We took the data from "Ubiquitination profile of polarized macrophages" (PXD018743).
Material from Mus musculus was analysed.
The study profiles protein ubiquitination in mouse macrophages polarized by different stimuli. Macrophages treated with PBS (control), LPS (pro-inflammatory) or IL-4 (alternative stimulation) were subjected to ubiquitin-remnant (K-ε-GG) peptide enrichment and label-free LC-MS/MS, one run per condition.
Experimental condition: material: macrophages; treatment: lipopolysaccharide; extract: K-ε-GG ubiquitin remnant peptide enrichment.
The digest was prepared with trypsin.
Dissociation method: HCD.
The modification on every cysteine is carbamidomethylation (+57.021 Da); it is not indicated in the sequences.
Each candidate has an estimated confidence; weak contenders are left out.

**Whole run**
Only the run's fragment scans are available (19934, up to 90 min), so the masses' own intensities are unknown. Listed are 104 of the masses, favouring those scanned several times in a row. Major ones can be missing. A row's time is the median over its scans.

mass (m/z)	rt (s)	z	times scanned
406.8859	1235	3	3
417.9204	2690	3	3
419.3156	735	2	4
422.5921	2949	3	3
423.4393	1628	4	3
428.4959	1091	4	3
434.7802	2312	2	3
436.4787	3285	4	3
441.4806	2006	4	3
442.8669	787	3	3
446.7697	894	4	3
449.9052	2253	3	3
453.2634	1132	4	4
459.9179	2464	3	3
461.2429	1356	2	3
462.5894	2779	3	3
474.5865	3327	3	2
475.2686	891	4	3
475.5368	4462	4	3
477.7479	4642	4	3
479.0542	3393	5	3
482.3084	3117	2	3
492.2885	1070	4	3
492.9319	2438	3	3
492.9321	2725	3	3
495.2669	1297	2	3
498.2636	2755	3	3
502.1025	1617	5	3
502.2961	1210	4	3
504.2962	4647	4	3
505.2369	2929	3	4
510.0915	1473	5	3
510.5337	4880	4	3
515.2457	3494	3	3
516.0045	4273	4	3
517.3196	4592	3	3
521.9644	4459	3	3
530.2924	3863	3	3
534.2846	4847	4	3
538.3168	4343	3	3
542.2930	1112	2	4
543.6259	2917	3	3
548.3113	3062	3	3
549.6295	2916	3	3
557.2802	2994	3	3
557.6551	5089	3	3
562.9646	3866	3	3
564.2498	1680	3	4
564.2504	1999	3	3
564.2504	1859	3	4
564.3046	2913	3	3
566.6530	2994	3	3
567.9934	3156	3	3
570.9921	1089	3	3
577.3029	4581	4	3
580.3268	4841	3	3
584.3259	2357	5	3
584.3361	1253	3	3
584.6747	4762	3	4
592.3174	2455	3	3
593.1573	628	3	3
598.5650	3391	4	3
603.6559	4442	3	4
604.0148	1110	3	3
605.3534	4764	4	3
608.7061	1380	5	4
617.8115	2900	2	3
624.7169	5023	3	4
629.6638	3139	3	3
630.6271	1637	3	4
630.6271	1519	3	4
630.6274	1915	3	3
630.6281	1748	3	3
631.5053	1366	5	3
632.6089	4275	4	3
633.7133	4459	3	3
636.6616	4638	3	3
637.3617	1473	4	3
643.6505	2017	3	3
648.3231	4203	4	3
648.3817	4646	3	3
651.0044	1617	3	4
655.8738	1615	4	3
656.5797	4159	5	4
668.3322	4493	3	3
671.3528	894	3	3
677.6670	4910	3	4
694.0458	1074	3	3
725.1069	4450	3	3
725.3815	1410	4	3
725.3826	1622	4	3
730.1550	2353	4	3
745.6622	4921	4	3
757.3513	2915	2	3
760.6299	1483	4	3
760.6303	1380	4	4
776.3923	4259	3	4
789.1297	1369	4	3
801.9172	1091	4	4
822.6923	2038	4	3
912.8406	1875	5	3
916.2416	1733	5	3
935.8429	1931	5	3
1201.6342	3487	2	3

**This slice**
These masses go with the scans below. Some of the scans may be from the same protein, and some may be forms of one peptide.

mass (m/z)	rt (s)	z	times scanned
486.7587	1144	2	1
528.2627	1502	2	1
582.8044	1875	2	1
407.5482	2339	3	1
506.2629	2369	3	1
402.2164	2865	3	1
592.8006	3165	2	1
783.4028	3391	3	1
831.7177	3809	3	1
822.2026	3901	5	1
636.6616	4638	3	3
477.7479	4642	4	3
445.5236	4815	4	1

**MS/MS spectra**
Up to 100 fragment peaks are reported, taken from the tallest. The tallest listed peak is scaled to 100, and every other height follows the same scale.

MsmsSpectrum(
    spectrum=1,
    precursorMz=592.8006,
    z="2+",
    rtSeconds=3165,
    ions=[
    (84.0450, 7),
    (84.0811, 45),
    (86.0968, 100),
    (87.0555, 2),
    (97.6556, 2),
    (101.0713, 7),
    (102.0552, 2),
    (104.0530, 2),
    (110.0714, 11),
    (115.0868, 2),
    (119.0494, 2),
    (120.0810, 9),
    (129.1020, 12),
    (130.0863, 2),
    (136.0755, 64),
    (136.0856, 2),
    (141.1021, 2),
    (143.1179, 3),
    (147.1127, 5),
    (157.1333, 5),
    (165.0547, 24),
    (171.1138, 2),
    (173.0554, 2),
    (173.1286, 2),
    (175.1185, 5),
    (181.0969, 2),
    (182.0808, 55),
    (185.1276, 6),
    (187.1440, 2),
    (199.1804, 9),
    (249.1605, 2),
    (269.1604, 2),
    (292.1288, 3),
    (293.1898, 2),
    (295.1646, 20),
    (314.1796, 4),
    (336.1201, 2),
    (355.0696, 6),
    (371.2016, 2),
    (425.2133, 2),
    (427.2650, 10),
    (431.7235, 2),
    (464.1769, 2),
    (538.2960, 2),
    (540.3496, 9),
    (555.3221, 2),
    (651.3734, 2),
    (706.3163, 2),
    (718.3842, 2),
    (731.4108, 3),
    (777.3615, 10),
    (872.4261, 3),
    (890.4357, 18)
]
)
Candidates:
1. GDYQK(gg)ALLY: very high
Source protein: Annexin A2 (Anxa2, P07356)
Assignments:
84.0450	imm Q-NH3
86.0968	imm L/I
101.0713	imm Q
136.0755	imm Y
157.1333	internal AL-CO
173.0554	b2
182.0808	y1
185.1276	internal AL
292.1288	internal YQ
295.1646	y2
314.1796	internal K(gg)A
336.1201	b3
371.2016	internal QK(gg)
427.2650	internal K(gg)AL
464.1769	b4
540.3496	internal K(gg)ALL
555.3221	internal QK(gg)AL
706.3163	b5
872.4261	b7-H2O
890.4357	b7

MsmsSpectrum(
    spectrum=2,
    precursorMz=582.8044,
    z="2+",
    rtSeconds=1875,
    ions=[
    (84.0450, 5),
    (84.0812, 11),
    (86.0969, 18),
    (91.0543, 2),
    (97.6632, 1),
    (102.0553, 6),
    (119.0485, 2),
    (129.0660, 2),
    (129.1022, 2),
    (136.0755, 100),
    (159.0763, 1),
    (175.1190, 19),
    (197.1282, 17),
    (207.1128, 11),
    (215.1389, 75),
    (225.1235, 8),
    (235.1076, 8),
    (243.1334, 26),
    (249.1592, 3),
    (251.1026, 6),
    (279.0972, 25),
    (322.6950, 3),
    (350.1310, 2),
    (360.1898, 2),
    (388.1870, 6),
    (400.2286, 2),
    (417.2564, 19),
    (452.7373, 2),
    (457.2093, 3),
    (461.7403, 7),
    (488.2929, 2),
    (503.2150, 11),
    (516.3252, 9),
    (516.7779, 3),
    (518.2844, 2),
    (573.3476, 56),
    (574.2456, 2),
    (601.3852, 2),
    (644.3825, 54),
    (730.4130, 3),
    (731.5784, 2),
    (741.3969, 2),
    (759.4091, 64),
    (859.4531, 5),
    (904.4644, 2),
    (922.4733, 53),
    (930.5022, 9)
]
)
Candidates:
1. ELYDAGVK(gg)R: very high
Source protein: Annexin A2 (Anxa2, P07356)
Assignments:
84.0450	imm E-H2O
86.0969	imm L/I
102.0553	a1
129.0660	internal AG
136.0755	imm Y
175.1190	y1
215.1389	a2
225.1235	b2-H2O
243.1334	b2
251.1026	internal YD-CO
279.0972	internal YD
322.6950	y5 2+
388.1870	b3-H2O
400.2286	y2-NH3
417.2564	y2
452.7373	y7-H2O 2+
461.7403	y7 2+
503.2150	b4-H2O
516.3252	y3
518.2844	y8 2+
573.3476	y4
574.2456	b5-H2O
644.3825	y5
741.3969	y6-H2O
759.4091	y6
904.4644	y7-H2O
922.4733	y7

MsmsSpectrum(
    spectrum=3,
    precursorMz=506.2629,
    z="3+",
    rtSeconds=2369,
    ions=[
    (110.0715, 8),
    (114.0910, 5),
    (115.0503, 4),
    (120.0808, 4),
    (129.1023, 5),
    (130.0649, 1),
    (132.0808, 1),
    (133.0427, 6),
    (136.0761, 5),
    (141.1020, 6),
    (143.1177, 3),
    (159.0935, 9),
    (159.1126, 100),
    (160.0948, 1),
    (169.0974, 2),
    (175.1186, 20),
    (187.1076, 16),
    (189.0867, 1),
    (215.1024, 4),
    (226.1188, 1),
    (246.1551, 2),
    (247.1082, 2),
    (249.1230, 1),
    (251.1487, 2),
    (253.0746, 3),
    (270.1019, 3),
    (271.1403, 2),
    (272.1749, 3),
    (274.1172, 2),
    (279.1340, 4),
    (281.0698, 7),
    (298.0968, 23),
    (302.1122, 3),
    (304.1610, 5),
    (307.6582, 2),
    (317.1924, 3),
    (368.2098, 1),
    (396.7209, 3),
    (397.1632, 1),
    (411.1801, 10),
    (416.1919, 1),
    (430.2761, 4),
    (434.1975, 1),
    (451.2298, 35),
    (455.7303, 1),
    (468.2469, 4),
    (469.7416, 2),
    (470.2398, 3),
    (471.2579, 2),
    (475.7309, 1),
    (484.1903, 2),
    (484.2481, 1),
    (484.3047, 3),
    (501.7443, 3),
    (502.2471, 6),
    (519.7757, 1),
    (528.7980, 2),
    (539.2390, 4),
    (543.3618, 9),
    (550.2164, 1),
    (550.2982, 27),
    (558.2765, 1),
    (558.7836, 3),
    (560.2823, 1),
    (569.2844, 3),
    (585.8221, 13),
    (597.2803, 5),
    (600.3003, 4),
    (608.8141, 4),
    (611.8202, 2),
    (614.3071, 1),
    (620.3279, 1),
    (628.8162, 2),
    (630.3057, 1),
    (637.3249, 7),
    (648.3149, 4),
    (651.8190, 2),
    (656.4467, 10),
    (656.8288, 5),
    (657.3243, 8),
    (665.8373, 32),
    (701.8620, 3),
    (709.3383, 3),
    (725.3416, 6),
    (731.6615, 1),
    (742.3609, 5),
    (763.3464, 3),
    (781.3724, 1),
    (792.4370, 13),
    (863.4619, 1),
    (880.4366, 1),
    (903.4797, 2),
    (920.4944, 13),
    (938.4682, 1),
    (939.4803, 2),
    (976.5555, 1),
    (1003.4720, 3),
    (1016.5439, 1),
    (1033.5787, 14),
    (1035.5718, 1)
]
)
Candidates:
1. SVCHLQK(gg)VFER: very high
Source protein: Annexin A2 (Anxa2, P07356)
Assignments:
110.0715	imm H
120.0808	imm F
133.0427	imm C(cam)
159.1126	a2
169.0974	b2-H2O
175.1186	y1
187.1076	b2
226.1188	y3 2+
251.1487	internal HL
270.1019	internal CH-CO
298.0968	internal CH
304.1610	y2
396.7209	y5 2+
397.1632	internal VCH
411.1801	internal CHL
451.2298	y3
475.7309	b7-NH3 2+
539.2390	internal CHLQ
550.2982	y4
569.2844	a5
585.8221	y8 2+
597.2803	b5
656.8288	y9-H2O 2+
657.3243	y9-NH3 2+
665.8373	y9 2+
725.3416	b6
792.4370	y5
920.4944	y6
1016.5439	y7-NH3
1033.5787	y7

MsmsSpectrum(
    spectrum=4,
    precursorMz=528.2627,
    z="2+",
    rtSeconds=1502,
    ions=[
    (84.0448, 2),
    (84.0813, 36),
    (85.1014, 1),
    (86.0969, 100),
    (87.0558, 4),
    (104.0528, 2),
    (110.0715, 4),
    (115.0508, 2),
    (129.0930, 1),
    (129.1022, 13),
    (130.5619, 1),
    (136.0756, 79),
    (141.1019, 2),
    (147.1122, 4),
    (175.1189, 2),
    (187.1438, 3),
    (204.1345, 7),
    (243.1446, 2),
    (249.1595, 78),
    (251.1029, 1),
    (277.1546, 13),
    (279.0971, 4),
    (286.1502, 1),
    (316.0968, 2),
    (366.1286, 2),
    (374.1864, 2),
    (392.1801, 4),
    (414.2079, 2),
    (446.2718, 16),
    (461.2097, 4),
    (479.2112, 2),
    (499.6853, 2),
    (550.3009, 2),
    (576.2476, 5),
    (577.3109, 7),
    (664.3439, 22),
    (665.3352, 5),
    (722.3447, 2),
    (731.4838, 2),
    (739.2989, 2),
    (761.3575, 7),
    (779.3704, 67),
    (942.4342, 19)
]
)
Candidates:
1. LYDSMK(gg)GK: very high
Source protein: Annexin A2 (Anxa2, P07356)
Assignments:
84.0813	imm K-NH3
86.0969	imm L/I
104.0528	imm M
129.1022	y1-H2O
136.0756	imm Y
147.1122	y1
204.1345	y2
249.1595	a2
251.1029	internal YD-CO
277.1546	b2
279.0971	internal YD
366.1286	internal YDS
374.1864	internal MK(gg)
392.1801	b3
446.2718	y3
479.2112	b4
576.2476	internal DSMK(gg)
577.3109	y4
664.3439	y5
761.3575	y6-H2O
779.3704	y6
942.4342	y7

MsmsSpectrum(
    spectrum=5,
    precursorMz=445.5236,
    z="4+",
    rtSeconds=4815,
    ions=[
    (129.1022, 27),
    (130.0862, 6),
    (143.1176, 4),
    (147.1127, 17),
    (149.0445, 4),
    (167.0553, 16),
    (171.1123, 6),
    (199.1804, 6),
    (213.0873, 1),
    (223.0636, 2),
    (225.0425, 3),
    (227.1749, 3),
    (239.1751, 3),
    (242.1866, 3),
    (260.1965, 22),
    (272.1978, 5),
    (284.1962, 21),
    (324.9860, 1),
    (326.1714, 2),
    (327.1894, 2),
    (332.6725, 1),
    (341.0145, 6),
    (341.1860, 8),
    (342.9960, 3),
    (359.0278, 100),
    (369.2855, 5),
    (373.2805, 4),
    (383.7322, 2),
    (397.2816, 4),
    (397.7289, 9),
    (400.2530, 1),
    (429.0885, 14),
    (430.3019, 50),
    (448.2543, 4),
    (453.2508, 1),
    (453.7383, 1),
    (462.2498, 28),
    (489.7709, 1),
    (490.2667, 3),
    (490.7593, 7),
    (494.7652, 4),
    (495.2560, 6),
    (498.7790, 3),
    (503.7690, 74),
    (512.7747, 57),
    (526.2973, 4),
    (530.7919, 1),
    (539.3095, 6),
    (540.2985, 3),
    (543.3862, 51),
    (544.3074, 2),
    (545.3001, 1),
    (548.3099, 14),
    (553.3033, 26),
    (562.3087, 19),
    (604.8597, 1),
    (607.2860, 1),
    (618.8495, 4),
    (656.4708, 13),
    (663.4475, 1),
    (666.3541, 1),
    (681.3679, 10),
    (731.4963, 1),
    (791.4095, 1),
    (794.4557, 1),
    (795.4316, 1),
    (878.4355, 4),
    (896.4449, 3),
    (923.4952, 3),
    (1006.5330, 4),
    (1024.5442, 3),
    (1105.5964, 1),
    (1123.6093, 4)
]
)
Candidates:
1. KSALSGHLETVILGLLK: very high
Source protein: Annexin A2 (Anxa2, P07356)
Assignments:
129.1022	y1-H2O
130.0862	y1-NH3
143.1176	internal LG-CO
147.1127	y1
171.1123	internal LG
199.1804	internal IL-CO
227.1749	internal IL
242.1866	y2-H2O
260.1965	y2
272.1978	y5 2+
284.1962	internal ILG
332.6725	b7-NH3 2+
341.1860	b7 2+
373.2805	y3
397.2816	internal ILGL
397.7289	b8 2+
400.2530	b4
430.3019	y4
453.7383	b9-NH3 2+
462.2498	b9 2+
503.7690	b10-H2O 2+
512.7747	b10 2+
526.2973	b6-H2O
543.3862	y5
544.3074	b6
553.3033	b11-H2O 2+
562.3087	b11 2+
618.8495	b12 2+
656.4708	y6
681.3679	b7
794.4557	b8
923.4952	b9
1006.5330	b10-H2O
1024.5442	b10
1105.5964	b11-H2O
1123.6093	b11

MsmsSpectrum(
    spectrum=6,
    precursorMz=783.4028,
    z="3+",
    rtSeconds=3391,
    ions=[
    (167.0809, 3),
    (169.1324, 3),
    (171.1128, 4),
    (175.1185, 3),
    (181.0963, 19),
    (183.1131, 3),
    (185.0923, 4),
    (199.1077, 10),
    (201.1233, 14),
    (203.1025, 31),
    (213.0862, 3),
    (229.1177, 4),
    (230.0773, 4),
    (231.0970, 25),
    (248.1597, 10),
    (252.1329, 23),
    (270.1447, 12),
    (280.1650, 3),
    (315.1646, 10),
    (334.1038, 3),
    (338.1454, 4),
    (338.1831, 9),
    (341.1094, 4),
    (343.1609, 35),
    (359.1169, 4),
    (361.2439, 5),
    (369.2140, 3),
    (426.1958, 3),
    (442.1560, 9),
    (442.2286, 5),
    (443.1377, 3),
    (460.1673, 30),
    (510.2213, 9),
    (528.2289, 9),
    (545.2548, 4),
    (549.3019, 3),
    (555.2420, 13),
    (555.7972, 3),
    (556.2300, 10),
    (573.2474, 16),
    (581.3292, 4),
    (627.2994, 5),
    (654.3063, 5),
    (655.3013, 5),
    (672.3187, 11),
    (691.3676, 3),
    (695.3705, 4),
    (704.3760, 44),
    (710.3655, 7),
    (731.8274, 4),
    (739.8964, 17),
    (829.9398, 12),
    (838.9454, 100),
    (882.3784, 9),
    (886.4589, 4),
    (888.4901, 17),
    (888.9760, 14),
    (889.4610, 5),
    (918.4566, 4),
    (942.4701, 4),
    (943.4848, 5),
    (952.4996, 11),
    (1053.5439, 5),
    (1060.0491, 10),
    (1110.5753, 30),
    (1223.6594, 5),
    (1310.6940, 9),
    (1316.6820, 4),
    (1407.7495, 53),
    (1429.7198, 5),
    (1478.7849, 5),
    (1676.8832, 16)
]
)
Candidates:
1. TENDLVPTAPSLGTK(gg)EGYLTK: very high
Source protein: Dual adapter for phosphotyrosine and 3-phosphotyrosine and 3-phosphoinositide (Dapp1, Q9QXT1)
Assignments:
167.0809	internal PS-H2O
171.1128	internal LG
181.0963	internal PT-H2O
183.1131	internal SL-H2O
185.0923	internal PS
199.1077	internal PT
201.1233	internal SL
203.1025	a2
213.0862	b2-H2O
229.1177	internal DL
230.0773	internal ND
231.0970	b2
248.1597	y2
252.1329	internal PTA-H2O
270.1447	internal PTA
341.1094	internal END-H2O
343.1609	internal NDL
359.1169	internal END
361.2439	y3
369.2140	internal VPTA
442.1560	b4-H2O
442.2286	internal NDLV
443.1377	b4-NH3
460.1673	b4
545.2548	a5
555.2420	b5-H2O
555.7972	y9 2+
556.2300	b5-NH3
573.2474	b5
581.3292	y5
654.3063	b6-H2O
672.3187	b6
695.3705	y12-H2O 2+
704.3760	y12 2+
710.3655	y6
739.8964	y13 2+
829.9398	y15-H2O 2+
838.9454	y15 2+
952.4996	y7
1110.5753	y9
1223.6594	y10
1310.6940	y11
1407.7495	y12
1478.7849	y13
1676.8832	y15

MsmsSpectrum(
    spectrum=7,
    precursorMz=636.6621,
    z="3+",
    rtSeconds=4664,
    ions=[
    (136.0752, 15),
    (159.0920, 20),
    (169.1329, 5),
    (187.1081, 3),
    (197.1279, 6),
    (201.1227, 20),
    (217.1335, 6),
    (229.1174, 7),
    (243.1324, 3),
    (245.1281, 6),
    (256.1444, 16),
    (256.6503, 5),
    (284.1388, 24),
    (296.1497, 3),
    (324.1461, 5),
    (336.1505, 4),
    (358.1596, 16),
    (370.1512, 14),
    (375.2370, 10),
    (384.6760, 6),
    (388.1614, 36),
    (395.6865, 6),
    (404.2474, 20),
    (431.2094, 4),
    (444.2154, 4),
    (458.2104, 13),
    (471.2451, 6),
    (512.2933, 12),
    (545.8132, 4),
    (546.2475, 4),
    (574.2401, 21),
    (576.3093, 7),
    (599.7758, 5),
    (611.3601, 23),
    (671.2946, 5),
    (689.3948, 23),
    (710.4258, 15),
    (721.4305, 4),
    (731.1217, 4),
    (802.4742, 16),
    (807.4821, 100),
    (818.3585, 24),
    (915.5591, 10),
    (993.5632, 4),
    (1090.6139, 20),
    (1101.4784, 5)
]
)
Candidates:
1. SYHWPFPWPVVHLSR: very high
Source protein: Phosphatidylcholine:ceramide cholinephosphotransferase 1 (Sgms1, Q8VCQ6)
Assignments:
136.0752	imm Y
159.0920	imm W
169.1329	internal PV-CO
197.1279	internal PV
201.1227	internal LS
217.1335	internal PF-CO
245.1281	internal PF
256.1444	internal WP-CO
256.6503	y4 2+
284.1388	internal WP
296.1497	internal HW-CO
324.1461	internal HW
336.1505	b5 2+
370.1512	b3-H2O
375.2370	y3
388.1614	b3
404.2474	y7 2+
431.2094	internal WPF
458.2104	b7 2+
512.2933	y4
545.8132	y9 2+
546.2475	a4
574.2401	b4
599.7758	b9 2+
611.3601	y5
671.2946	b5
710.4258	y6
807.4821	y7
818.3585	b6
993.5632	y8
1090.6139	y9

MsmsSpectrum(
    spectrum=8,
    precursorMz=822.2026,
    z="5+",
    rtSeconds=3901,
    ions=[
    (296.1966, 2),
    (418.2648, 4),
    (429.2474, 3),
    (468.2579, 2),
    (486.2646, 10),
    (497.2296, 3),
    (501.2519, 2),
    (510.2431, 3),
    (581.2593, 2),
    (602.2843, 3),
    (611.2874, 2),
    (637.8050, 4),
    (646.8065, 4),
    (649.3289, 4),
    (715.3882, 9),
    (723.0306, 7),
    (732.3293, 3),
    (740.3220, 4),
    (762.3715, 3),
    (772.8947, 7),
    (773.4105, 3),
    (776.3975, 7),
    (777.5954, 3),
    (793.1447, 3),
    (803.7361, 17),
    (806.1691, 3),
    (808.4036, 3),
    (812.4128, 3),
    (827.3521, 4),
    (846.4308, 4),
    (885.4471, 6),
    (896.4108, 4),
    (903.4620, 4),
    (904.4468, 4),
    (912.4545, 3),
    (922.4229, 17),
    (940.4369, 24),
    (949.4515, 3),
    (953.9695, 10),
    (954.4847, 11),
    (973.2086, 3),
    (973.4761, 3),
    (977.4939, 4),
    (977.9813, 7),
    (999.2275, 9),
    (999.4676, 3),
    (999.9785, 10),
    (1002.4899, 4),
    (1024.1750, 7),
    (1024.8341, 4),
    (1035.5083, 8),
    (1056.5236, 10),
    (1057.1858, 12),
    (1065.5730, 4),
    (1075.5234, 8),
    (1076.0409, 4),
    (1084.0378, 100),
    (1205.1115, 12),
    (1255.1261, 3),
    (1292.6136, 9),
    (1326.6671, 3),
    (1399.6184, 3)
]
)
Candidates:
1. LSLEGDHSTPPSAYGSVK(gg)PYTNFDAERDALNIETAVK: high
Source protein: Annexin A2 (Anxa2, P07356)
Assignments:
296.1966	b3-H2O
418.2648	y4
429.2474	internal SVK(gg)
486.2646	internal GSVK(gg)
510.2431	b10-H2O 2+
602.2843	b12-H2O 2+
611.2874	b12 2+
637.8050	b13-H2O 2+
646.8065	b13 2+
715.3882	y13 2+
723.0306	y19 3+
772.8947	y14 2+
803.7361	y20 3+
846.4308	y15 2+
903.4620	y16 2+
922.4229	b9-H2O
940.4369	b9
953.9695	y17 2+
1024.1750	y27 3+
1035.5083	y18 2+
1056.5236	y28 3+
1075.5234	y19-NH3 2+
1084.0378	y19 2+
1205.1115	y20 2+
1292.6136	b13
1326.6671	y23 2+

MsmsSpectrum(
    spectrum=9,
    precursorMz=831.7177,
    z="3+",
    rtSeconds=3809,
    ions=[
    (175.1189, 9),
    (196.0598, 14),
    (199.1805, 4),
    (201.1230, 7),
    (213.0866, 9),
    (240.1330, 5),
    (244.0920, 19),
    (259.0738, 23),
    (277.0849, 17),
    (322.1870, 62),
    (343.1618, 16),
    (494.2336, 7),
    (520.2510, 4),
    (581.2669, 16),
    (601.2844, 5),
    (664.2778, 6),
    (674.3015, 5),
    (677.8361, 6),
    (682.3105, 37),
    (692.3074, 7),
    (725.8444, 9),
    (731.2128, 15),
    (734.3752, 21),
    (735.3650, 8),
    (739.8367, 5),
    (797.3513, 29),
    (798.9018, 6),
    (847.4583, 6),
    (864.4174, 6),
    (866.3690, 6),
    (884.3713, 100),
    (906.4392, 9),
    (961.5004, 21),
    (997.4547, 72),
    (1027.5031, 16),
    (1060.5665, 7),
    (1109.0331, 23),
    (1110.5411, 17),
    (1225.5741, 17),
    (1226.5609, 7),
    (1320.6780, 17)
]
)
Candidates:
1. EM(ox)YK(gg)TDLEKDIISDTSGDFR: high
Source protein: Annexin A2 (Anxa2, P07356)
Assignments:
175.1189	y1
201.1230	internal IS
213.0866	b2-CH4SO
259.0738	b2-H2O
277.0849	b2
322.1870	y2
494.2336	y4
581.2669	y5
664.2778	b4-H2O
682.3105	y6
692.3074	b10 2+
739.8367	b11-H2O 2+
797.3513	y7
866.3690	y8-H2O
884.3713	y8
997.4547	y9
1027.5031	y17 2+
1109.0331	y18 2+
1110.5411	y10
1225.5741	y11

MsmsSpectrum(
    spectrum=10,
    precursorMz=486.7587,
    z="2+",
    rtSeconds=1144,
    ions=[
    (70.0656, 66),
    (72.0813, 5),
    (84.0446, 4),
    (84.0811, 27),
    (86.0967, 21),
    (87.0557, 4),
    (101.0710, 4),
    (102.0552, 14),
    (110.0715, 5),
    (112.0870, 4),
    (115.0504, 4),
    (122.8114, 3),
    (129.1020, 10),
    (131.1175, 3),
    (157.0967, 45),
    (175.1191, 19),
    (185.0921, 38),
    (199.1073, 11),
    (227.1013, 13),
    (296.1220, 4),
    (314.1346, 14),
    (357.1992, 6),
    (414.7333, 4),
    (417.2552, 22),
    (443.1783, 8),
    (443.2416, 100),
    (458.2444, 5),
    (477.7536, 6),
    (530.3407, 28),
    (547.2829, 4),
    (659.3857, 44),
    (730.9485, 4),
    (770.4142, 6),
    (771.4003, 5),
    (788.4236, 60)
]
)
Candidates:
1. SPEEIK(gg)R: very high
Source protein: 3-mercaptopyruvate sulfurtransferase (Mpst, Q99J99)
Assignments:
70.0656	imm P
84.0446	imm E-H2O
86.0967	imm L/I
102.0552	imm E
112.0870	imm R-NH3
157.0967	a2
175.1191	y1
185.0921	b2
199.1073	internal PE-CO
227.1013	internal PE
296.1220	b3-H2O
314.1346	b3
417.2552	y2
443.1783	b4
443.2416	y6 2+
477.7536	p-H2O 2+
530.3407	y3
659.3857	y4
770.4142	y5-H2O
771.4003	y5-NH3
788.4236	y5

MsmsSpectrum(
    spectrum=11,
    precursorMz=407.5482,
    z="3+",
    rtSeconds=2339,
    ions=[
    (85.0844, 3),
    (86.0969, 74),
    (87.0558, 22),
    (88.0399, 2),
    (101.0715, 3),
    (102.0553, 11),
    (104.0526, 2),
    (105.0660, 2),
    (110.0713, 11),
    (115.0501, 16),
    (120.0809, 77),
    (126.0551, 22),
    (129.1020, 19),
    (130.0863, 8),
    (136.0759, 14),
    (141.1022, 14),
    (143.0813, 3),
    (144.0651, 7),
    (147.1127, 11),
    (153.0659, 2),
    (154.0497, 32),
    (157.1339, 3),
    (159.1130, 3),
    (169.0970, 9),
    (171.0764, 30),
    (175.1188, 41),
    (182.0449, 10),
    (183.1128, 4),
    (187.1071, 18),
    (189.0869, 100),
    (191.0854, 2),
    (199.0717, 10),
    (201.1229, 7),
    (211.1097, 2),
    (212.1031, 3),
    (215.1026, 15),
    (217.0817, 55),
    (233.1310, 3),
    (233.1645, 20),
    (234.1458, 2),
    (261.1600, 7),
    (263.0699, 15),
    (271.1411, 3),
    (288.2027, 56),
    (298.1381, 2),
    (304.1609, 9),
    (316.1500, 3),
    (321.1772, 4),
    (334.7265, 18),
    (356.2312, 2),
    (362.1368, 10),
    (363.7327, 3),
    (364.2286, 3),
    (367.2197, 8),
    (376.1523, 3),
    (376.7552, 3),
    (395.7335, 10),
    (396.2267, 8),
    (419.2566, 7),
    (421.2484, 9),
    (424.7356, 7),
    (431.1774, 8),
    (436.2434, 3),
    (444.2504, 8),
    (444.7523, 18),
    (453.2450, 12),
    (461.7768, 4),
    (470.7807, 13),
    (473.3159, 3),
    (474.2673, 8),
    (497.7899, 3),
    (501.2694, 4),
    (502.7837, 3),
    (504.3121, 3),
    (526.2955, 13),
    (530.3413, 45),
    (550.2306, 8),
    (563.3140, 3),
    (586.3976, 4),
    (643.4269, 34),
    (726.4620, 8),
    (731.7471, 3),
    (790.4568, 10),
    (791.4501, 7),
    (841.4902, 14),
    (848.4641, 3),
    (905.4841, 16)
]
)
Candidates:
1. SEVDM(ox)LK(gg)IR: very high
Source protein: Annexin A2 (Anxa2, P07356)
Assignments:
86.0969	imm L/I
88.0399	imm D
102.0553	imm E
104.0526	imm M
175.1188	y1
187.1071	internal VD-CO
189.0869	a2
199.0717	b2-H2O
215.1026	internal VD
217.0817	b2
263.0699	internal DM(ox)
288.2027	y2
298.1381	b3-H2O
316.1500	b3
356.2312	internal LK(gg)
362.1368	internal VDM(ox)
363.7327	y5-CH4SO 2+
376.1523	internal DM(ox)L
395.7335	y5 2+
421.2484	y6-CH4SO 2+
431.1774	b4
453.2450	y6 2+
470.7807	y7-CH4SO 2+
502.7837	y7 2+
530.3413	y3
643.4269	y4
726.4620	y5-CH4SO
790.4568	y5
841.4902	y6-CH4SO
905.4841	y6

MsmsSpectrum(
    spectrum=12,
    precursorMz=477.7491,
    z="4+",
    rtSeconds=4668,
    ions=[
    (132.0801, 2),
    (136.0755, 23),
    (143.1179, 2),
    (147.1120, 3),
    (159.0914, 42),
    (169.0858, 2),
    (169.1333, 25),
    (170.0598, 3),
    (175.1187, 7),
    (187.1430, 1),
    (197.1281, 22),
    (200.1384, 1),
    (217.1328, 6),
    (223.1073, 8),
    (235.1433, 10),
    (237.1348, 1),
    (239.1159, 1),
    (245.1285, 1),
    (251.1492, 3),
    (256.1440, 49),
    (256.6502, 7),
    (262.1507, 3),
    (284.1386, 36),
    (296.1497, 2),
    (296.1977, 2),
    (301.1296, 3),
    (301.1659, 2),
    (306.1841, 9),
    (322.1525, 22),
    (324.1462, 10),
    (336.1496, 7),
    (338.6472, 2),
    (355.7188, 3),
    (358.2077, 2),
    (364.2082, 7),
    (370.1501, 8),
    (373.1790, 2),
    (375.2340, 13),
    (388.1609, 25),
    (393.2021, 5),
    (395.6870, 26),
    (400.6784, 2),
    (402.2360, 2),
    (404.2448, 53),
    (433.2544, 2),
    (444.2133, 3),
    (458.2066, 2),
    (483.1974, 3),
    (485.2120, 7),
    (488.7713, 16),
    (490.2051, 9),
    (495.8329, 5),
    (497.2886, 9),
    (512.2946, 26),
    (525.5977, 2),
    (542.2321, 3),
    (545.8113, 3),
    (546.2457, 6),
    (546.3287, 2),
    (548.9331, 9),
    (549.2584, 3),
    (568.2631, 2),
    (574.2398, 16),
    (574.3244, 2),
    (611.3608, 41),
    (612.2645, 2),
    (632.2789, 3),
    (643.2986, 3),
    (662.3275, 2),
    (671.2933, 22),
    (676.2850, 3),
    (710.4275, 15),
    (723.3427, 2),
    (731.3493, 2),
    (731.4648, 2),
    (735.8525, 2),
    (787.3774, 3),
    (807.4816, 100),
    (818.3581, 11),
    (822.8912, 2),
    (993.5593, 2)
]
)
Same neutral mass as scan 7, at another charge and at about the same time. Shared peaks include scan 7's y4, y4 2+, y5, y6, y7, y7 2+, y8 and y9 2+.
Candidates:
1. SYHWPFPWPVVHLSR: very high
Source protein: Phosphatidylcholine:ceramide cholinephosphotransferase 1 (Sgms1, Q8VCQ6)
Assignments:
136.0755	imm Y
159.0914	imm W
169.1333	internal PV-CO
175.1187	y1
197.1281	internal PV
217.1328	internal PF-CO
223.1073	a2
237.1348	internal VH
245.1285	internal PF
251.1492	internal HL
256.1440	internal WP-CO
256.6502	y4 2+
262.1507	y2
284.1386	internal WP
296.1497	internal HW-CO
296.1977	internal PVV
301.1296	internal YH
306.1841	y5 2+
324.1462	internal HW
336.1496	b5 2+
355.7188	y6 2+
358.2077	y3-NH3
364.2082	y9 3+
370.1501	b3-H2O
375.2340	y3
388.1609	b3
400.6784	b6-H2O 2+
404.2448	y7 2+
433.2544	internal PVVH
458.2066	b7 2+
488.7713	y8-NH3 2+
497.2886	y8 2+
512.2946	y4
545.8113	y9 2+
546.2457	a4
568.2631	internal HWPF
574.2398	b4
611.3608	y5
643.2986	a5
671.2933	b5
710.4275	y6
807.4816	y7
818.3581	b6
993.5593	y8

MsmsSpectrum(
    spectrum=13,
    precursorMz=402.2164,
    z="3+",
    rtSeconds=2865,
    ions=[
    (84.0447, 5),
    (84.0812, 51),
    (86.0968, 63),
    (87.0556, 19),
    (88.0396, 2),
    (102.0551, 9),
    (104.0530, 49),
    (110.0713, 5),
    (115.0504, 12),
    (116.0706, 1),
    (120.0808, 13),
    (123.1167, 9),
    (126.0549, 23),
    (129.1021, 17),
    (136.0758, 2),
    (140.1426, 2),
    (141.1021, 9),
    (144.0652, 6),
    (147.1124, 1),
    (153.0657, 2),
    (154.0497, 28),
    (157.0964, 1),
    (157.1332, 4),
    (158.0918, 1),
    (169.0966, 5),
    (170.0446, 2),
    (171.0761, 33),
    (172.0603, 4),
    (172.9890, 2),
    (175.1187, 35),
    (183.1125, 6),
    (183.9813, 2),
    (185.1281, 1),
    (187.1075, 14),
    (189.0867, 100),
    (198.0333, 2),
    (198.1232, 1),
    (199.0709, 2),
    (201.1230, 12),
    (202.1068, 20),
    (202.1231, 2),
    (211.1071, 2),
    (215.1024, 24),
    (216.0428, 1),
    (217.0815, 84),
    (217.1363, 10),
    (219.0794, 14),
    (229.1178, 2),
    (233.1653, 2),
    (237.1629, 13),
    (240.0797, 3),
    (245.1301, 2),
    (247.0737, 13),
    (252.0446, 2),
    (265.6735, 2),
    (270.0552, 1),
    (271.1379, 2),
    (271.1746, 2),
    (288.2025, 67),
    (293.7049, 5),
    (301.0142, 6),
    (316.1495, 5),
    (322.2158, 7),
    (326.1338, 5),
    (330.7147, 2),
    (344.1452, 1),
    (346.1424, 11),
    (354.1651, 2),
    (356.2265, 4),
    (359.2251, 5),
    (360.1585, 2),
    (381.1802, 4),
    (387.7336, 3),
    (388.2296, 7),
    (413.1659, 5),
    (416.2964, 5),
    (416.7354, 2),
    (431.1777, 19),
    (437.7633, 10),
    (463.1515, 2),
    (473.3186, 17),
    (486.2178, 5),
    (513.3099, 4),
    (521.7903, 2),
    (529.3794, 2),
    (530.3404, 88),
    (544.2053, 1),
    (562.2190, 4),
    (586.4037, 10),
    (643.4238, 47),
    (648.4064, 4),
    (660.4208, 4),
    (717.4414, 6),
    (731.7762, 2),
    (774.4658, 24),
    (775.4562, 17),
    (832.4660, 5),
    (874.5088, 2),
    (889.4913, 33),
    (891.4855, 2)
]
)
Compared with scan 11, the neutral mass is about 16.00 Da lighter. The peaks in common include that scan's b2, b3, b4, y1, y2, y3 and y4. Shifted by that mass, divided by the ion's charge: that scan's y5 to 774.4658, y5 2+ to 387.7336, y6 to 889.4913.
Candidates:
1. SEVDMLK(gg)IR: very high
Source protein: Annexin A2 (Anxa2, P07356)
Assignments:
84.0447	imm E-H2O
86.0968	imm L/I
88.0396	imm D
102.0551	imm E
104.0530	imm M
158.0918	y1-NH3
175.1187	y1
187.1075	internal VD-CO
189.0867	a2
199.0709	b2-H2O
201.1230	internal EV-CO
211.1071	internal EV-H2O
215.1024	internal VD
217.0815	b2
217.1363	internal ML-CO
219.0794	internal DM-CO
229.1178	internal EV
245.1301	internal ML
247.0737	internal DM
265.6735	y3 2+
271.1746	y2-NH3
288.2025	y2
316.1495	b3
322.2158	y4 2+
326.1338	internal EVD-H2O
344.1452	internal EVD
346.1424	internal VDM
356.2265	internal LK(gg)
360.1585	internal DML
387.7336	y5 2+
413.1659	b4-H2O
431.1777	b4
513.3099	y3-NH3
530.3404	y3
544.2053	b5-H2O
562.2190	b5
643.4238	y4
774.4658	y5
889.4913	y6

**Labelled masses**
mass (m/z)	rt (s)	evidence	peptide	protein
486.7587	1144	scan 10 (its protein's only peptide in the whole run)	SPEEIK(gg)R	Mpst (rests on one peptide)
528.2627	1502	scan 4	LYDSMK(gg)GK	Anxa2
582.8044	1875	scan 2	ELYDAGVK(gg)R	Anxa2
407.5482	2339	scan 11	SEVDM(ox)LK(gg)IR	Anxa2
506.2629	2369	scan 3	SVCHLQK(gg)VFER	Anxa2
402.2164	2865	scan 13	SEVDMLK(gg)IR	Anxa2
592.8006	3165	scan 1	GDYQK(gg)ALLY	Anxa2
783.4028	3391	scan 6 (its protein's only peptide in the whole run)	TENDLVPTAPSLGTK(gg)EGYLTK	Dapp1 (rests on one peptide)
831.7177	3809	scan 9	EM(ox)YK(gg)TDLEKDIISDTSGDFR	Anxa2
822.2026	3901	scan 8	LSLEGDHSTPPSAYGSVK(gg)PYTNFDAERDALNIETAVK	Anxa2
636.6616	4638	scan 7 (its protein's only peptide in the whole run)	SYHWPFPWPVVHLSR	Sgms1 (rests on one peptide)
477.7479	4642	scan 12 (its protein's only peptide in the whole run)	SYHWPFPWPVVHLSR	Sgms1 (rests on one peptide)
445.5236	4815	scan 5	KSALSGHLETVILGLLK	Anxa2

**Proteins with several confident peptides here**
- Scans 1, 2, 3, 4, 5, 8, 9, 11 and 13: 8 peptides of Annexin A2 (Anxa2, P07356). These scans cover residues 11-47, 88-104, 149-168, 197-205, 221-231, 274-281, 296-304 and 325-333 of its 339 residues.